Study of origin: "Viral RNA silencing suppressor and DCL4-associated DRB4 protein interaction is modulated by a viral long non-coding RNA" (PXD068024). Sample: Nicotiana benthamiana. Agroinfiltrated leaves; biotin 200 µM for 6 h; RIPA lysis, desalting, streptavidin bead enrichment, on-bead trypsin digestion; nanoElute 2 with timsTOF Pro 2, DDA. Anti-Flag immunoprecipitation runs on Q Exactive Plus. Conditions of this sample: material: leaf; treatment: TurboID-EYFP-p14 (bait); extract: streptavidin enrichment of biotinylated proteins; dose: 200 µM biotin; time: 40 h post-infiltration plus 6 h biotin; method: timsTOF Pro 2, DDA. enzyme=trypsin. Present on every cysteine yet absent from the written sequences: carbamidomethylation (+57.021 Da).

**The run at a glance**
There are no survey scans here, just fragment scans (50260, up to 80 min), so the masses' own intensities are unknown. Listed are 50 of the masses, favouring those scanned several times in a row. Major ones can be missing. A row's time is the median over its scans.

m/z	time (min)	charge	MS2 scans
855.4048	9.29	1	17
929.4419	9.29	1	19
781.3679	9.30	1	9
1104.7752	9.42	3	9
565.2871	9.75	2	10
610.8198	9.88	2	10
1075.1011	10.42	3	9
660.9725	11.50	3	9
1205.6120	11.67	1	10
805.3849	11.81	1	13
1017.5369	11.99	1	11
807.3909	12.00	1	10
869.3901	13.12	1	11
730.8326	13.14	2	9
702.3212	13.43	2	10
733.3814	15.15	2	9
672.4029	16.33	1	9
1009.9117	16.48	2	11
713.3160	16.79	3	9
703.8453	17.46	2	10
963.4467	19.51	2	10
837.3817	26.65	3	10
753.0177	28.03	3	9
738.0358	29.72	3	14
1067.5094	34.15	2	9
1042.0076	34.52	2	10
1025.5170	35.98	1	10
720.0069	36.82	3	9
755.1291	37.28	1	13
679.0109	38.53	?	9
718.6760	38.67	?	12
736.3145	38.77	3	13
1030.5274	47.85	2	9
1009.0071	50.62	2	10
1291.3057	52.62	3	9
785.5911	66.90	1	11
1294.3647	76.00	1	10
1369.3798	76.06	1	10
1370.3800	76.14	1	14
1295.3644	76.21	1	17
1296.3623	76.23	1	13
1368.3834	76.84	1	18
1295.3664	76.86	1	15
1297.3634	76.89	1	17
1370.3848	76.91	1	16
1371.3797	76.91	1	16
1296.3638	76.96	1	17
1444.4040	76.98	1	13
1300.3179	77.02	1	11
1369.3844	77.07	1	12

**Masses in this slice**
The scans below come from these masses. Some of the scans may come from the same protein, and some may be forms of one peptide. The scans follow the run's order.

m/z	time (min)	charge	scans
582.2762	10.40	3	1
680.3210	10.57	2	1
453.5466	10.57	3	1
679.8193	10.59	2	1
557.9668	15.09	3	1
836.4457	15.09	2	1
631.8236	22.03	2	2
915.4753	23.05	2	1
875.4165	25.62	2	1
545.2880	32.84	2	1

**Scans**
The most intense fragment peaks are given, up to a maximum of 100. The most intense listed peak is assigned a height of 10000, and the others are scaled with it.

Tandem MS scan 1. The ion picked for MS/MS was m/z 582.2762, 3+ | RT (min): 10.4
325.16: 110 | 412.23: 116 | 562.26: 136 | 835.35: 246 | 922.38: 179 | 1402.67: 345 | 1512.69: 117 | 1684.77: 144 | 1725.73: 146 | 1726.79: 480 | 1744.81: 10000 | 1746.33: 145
Sequence: (ac)-GDKTEFDSPHNQISK, 60%
What each peak is: 325.16 b(3)-18, 412.23 y(7)^2, 835.35 b(7), 922.38 b(8), 1402.67 y(12), 1744.81 p

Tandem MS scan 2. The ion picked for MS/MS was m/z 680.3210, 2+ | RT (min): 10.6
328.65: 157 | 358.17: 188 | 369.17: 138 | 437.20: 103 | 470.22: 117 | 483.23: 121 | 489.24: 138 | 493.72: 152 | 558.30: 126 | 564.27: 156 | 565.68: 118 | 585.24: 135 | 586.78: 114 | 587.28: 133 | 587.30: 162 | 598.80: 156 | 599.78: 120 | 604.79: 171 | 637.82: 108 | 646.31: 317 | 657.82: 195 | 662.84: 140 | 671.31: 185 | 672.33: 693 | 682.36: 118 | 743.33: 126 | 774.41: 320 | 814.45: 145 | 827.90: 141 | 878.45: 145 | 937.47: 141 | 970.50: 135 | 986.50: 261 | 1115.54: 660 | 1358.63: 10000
Sequence: WGPDEKEGDAVR isolated at M+1, 80%
What each peak is: 586.78 y(11)^2, 646.31 y(6), 671.31 p-17^2, 774.41 y(7), 1115.54 y(10), 1358.63 p

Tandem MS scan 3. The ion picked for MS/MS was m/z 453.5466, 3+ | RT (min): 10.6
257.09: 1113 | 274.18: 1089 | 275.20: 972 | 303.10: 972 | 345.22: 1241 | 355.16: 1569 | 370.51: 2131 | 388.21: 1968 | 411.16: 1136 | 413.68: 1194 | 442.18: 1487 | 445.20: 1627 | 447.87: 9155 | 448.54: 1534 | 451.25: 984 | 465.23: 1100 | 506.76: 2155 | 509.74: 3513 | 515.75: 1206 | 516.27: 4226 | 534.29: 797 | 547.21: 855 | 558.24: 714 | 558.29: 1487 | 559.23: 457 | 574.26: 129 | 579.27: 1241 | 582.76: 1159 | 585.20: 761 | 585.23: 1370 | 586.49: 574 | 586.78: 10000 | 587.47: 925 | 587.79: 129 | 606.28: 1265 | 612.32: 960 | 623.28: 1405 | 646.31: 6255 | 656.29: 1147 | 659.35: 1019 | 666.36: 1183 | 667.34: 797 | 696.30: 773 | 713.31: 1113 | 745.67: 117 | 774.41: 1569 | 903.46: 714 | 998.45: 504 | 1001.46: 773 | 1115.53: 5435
Sequence: WGPDEKEGDAVR, 99%
What each peak is: 345.22 y(3), 447.87 p-17^3, 509.74 y(9)^2, 585.23 b(5), 586.78 y(11)^2, 646.31 y(6), 696.30 b(6)-17, 713.31 b(6), 774.41 y(7), 903.46 y(8), 1001.46 y(9)-17, 1115.53 y(10)

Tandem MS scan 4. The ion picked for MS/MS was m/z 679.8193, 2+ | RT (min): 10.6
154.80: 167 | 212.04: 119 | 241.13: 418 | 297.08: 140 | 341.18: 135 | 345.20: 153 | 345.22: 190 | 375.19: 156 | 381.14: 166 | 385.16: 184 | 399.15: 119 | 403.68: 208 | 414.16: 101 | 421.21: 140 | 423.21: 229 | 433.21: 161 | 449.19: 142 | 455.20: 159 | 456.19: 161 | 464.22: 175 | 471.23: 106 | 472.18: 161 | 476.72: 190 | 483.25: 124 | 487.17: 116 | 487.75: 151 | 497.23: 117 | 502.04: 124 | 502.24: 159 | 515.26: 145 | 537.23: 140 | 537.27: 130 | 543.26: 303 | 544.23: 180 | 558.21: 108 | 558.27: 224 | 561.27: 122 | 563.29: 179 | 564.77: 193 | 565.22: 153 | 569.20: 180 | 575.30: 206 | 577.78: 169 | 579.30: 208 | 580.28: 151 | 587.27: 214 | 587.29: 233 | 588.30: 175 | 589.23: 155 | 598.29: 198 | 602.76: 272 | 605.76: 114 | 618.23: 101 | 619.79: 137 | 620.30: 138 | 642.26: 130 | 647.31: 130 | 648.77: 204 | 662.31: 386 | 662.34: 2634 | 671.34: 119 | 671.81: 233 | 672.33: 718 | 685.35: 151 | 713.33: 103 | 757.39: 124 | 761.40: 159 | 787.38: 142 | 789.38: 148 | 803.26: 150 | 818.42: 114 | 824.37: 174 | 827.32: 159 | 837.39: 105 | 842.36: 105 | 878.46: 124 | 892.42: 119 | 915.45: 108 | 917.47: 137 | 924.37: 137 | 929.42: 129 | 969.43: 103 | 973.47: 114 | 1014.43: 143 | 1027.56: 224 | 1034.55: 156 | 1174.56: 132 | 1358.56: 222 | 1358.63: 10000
Sequence: WGPDEKEGDAVR, 90%
What each peak is: 345.22 y(3), 456.19 b(4), 558.27 y(10)^2, 577.78 y(11)-18^2, 713.33 b(6), 757.39 y(7)-17, 824.37 b(7)-18, 842.36 b(7), 1014.43 b(9), 1358.63 p

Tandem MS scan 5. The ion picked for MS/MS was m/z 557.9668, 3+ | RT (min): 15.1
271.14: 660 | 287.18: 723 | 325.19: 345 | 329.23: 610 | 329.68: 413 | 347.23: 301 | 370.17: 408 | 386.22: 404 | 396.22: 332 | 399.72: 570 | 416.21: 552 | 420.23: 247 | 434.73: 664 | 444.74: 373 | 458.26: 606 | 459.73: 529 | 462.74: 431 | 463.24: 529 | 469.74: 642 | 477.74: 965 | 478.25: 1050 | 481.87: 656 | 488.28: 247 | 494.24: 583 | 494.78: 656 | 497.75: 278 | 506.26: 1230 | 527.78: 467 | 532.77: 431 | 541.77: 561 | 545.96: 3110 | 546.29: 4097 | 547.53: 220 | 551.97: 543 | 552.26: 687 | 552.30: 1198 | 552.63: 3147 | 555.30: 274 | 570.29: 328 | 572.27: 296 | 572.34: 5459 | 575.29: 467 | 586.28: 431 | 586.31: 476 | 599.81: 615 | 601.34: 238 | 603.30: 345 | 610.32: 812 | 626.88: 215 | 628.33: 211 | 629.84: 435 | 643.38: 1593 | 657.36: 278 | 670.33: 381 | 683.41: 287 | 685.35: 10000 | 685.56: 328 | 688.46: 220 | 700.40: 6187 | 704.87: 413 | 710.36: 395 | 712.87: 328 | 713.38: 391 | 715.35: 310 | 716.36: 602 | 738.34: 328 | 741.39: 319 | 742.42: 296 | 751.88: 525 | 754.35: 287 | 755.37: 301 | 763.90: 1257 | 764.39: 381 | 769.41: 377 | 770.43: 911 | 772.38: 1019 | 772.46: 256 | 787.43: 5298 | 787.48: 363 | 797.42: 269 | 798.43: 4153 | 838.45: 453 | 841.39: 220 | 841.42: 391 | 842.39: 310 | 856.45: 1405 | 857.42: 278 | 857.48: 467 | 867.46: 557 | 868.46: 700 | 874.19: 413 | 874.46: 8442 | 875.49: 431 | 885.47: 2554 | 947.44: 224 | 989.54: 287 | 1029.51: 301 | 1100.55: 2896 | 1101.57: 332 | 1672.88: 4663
Sequence: GIDKGDVLSSGAPQVTK, 99%
What each peak is: 325.19 internal-PQV, 347.23 y(3), 396.22 b(4)-18, 399.72 b(8)^2, 434.73 b(9)-17^2, 458.26 y(4)-17, 477.74 b(10)-18^2, 478.25 b(10)-17^2, 506.26 b(11)-18^2, 541.77 b(12)-18^2, 555.30 y(5)-17, 572.34 y(5), 586.28 b(6), 629.84 y(13)^2, 643.38 y(6), 657.36 a(7), 685.35 b(7), 700.40 y(7), 712.87 b(15)^2, 713.38 b(15)^2 13C, 769.41 y(8)-18, 787.43 y(8), 798.43 b(8), 856.45 y(9)-18, 857.42 y(9)-17, 867.46 b(9)-18, 874.46 y(9), 885.47 b(9), 1029.51 b(11), 1100.55 b(12)

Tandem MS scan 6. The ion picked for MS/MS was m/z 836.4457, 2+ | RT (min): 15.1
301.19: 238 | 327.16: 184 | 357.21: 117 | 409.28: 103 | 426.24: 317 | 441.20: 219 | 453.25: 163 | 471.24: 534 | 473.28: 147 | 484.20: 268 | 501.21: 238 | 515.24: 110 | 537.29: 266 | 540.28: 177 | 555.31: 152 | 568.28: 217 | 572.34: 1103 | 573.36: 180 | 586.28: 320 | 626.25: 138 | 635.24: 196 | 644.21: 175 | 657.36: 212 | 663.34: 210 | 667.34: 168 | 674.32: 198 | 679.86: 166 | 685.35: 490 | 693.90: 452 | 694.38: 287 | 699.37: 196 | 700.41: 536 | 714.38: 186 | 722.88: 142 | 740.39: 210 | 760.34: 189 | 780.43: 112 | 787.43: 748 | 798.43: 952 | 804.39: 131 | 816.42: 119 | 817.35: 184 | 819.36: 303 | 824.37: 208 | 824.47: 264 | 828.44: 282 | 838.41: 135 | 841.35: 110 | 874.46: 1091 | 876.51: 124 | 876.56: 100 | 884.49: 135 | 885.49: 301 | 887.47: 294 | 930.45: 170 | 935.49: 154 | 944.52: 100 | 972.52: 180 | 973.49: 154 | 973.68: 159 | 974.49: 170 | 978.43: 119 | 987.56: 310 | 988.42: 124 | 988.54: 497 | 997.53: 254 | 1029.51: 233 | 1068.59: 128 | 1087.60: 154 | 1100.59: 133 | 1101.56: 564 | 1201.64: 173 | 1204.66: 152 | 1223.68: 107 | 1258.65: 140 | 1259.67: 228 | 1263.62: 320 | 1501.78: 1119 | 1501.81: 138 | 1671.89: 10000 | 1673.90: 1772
The same neutral mass as scan 5, at another charge and at about the same time. The peaks in common include scan 5's b(6), b(7), b(8), b(11), y(5), y(7), y(8) and y(9).
Sequence: GIDKGDVLSSGAPQVTK, 99%
What each peak is: 357.21 internal-IDK, 453.25 b(5)-18, 555.31 y(5)-17, 568.28 b(6)-18, 572.34 y(5), 586.28 b(6), 657.36 a(7), 663.34 b(14)^2, 667.34 b(7)-18, 685.35 b(7), 693.90 y(14)^2, 700.41 y(7), 780.43 b(8)-18, 787.43 y(8), 798.43 b(8), 874.46 y(9), 987.56 y(10), 1029.51 b(11), 1068.59 y(11)-18, 1201.64 y(12), 1258.65 y(13), 1501.78 y(15), 1671.89 p

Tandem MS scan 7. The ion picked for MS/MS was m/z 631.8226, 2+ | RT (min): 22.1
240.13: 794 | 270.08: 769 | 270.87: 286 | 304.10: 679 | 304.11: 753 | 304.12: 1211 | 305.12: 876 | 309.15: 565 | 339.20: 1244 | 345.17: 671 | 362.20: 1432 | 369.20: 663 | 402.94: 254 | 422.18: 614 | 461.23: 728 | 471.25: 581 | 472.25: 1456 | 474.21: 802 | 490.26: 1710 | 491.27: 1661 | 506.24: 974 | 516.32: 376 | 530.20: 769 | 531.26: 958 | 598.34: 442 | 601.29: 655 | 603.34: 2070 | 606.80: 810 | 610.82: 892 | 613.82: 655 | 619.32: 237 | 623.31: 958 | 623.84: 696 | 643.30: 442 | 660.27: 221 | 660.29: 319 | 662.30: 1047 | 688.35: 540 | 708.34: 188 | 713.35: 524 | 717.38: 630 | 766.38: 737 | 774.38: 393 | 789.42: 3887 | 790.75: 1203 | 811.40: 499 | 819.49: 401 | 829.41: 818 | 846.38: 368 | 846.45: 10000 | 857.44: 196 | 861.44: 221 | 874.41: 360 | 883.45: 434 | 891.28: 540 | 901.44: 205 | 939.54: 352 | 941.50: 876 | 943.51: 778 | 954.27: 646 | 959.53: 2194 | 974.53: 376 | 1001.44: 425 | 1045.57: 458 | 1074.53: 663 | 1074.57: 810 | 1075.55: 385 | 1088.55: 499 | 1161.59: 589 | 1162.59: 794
Sequence: TSDIGWLQSQK, 99%
What each peak is: 304.11 b(3), 345.17 y(3)-17, 362.20 y(3), 472.25 y(4)-18, 474.21 b(5), 490.26 y(4), 603.34 y(5), 623.31 p-17^2, 660.29 b(6), 789.42 y(6), 829.41 y(7)-17, 846.45 y(7), 883.45 b(8)-18, 901.44 b(8), 941.50 y(8)-18, 959.53 y(8), 1074.57 y(9), 1161.59 y(10), 1162.59 y(10) 13C

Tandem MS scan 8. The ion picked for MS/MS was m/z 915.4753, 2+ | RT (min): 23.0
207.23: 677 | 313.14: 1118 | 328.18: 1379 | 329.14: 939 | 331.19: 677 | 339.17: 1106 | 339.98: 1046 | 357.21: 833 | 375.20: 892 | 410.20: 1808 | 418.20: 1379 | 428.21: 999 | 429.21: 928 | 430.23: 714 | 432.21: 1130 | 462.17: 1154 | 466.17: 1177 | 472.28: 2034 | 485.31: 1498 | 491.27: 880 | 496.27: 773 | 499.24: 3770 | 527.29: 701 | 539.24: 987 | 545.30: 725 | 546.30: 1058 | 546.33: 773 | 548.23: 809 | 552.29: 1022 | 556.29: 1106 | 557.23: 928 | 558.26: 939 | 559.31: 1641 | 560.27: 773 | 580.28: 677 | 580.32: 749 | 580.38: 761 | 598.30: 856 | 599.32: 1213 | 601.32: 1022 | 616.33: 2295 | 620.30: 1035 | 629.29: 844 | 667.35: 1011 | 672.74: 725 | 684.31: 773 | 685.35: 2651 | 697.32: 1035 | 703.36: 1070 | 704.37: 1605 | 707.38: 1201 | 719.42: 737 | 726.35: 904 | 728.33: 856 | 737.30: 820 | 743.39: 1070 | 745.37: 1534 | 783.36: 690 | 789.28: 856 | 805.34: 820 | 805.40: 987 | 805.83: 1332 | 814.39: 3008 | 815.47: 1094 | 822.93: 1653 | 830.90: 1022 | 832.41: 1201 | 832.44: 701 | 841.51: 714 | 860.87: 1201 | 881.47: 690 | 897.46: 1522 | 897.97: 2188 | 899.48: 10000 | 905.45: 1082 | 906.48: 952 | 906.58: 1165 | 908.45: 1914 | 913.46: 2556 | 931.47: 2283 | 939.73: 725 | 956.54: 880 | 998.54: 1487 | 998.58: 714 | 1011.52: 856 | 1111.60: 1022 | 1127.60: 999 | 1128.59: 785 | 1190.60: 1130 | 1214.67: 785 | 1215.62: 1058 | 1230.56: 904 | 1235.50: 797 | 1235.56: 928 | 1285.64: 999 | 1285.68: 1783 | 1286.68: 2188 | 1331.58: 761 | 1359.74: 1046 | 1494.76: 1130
Sequence: VSVSTAASEVPVGSSPIDK, 90%
What each peak is: 357.21 y(3)-18, 428.21 internal-PVGSS, 472.28 y(4), 491.27 y(10)-17^2, 527.29 b(6)-18, 545.30 b(6), 559.31 y(5), 616.33 b(7), 685.35 b(8)-18, 703.36 b(8), 814.39 b(9)-18, 832.41 b(9), 881.47 y(9)-18, 899.48 y(9), 906.48 p-18^2, 913.46 b(10)-18, 931.47 b(10), 998.54 y(10), 1127.60 b(12), 1285.68 y(13), 1286.68 y(13) 13C

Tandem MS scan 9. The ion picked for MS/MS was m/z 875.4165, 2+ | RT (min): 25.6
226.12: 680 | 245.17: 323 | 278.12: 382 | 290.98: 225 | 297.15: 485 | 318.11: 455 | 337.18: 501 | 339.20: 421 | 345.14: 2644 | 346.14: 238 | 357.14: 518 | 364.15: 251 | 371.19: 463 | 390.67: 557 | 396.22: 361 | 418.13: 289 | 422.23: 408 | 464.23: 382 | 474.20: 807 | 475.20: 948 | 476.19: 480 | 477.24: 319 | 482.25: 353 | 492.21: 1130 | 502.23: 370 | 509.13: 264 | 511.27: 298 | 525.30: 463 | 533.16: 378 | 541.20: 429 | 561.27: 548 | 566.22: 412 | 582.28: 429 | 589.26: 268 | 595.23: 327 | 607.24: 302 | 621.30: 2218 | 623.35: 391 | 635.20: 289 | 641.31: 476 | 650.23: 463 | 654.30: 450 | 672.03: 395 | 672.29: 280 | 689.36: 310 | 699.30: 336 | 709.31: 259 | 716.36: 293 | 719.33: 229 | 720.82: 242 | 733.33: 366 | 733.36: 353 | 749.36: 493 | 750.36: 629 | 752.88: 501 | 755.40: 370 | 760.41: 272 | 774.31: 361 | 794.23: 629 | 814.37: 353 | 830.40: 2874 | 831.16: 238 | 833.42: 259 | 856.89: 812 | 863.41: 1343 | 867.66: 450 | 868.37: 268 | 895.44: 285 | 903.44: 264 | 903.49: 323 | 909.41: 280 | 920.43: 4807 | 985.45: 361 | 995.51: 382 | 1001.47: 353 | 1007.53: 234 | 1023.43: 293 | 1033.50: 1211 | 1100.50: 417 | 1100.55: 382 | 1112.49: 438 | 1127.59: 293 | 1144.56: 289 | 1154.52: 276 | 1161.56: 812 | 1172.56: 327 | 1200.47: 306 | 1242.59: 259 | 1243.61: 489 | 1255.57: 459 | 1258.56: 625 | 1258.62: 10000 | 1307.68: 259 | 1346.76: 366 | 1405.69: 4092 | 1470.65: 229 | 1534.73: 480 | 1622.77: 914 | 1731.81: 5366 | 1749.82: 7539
Sequence: QSEFPQLGNQGSWGSK, 99%
What each peak is: 339.20 internal-PQL, 345.14 b(3), 474.20 b(4)-18, 477.24 y(4), 492.21 b(4), 502.23 internal-EFPQ, 561.27 a(5), 589.26 b(5), 621.30 y(6), 699.30 b(6)-18, 749.36 y(7), 830.40 b(7), 863.41 y(8), 920.43 y(9), 1001.47 b(9), 1033.50 y(10), 1112.49 b(10)-17, 1161.56 y(11), 1255.57 b(12)-18, 1258.62 y(12), 1405.69 y(13), 1534.73 y(14), 1749.82 p

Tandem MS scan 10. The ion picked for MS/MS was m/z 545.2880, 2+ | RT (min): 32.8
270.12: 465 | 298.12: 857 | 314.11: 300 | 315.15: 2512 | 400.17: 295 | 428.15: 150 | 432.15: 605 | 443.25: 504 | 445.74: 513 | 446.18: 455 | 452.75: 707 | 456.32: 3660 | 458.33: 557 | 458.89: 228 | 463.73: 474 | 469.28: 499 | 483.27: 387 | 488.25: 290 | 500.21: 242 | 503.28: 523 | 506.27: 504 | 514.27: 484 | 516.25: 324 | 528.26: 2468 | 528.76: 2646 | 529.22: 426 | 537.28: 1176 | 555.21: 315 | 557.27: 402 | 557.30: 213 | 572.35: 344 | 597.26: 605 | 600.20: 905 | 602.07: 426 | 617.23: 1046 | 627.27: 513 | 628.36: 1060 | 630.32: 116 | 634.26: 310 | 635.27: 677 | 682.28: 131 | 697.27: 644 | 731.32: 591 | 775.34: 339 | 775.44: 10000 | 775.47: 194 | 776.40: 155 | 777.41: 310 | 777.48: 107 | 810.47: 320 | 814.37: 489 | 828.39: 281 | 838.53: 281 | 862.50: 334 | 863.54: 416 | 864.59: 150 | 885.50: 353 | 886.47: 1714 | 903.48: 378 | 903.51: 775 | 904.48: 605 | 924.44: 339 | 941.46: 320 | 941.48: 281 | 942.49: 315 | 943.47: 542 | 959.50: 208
Sequence: WQFGDPVLK, 99%
What each peak is: 298.12 b(2)-17, 315.15 b(2), 443.25 y(8)-18^2, 456.32 y(4), 617.23 b(5)-17, 628.36 y(6), 634.26 b(5), 731.32 b(6), 775.44 y(7), 885.50 y(8)-18, 886.47 y(8)-17, 903.48 y(8), 943.47 b(8)

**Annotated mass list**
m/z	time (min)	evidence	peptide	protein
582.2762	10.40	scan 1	(ac)-GDKTEFDSPHNQISK (uncertain)	Uncharacterized protein isoform X1 (A0A1S4BK87), if the peptide is right
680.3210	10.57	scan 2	WGPDEKEGDAVR isolated at M+1 (uncertain)	Uncharacterized protein isoform X1 (A0A1S4BK87), if the peptide is right
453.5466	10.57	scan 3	WGPDEKEGDAVR	Uncharacterized protein isoform X1 (A0A1S4BK87)
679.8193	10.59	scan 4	WGPDEKEGDAVR	Uncharacterized protein isoform X1 (A0A1S4BK87)
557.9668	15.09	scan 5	GIDKGDVLSSGAPQVTK	Uncharacterized protein isoform X1 (A0A1S4BK87)
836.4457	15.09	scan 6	GIDKGDVLSSGAPQVTK	Uncharacterized protein isoform X1 (A0A1S4BK87)
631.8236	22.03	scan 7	TSDIGWLQSQK	Uncharacterized protein isoform X1 (A0A1S4BK87)
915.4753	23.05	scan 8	VSVSTAASEVPVGSSPIDK	a variant or close relative of Uncharacterized protein isoform X1 (A0A1S4BK87)
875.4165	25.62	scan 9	QSEFPQLGNQGSWGSK	Uncharacterized protein isoform X1 (A0A1S4BK87)
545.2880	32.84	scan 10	WQFGDPVLK	Uncharacterized protein isoform X1 (A0A1S4BK87)

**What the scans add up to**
- Scans 3, 4, 5, 6, 7, 8, 9 and 10: 6 peptides of Uncharacterized protein isoform X1 (LOC107809155, A0A1S4BK87, Nicotiana tabacum) or of its close relatives. Scans 1 and 2 may belong here too.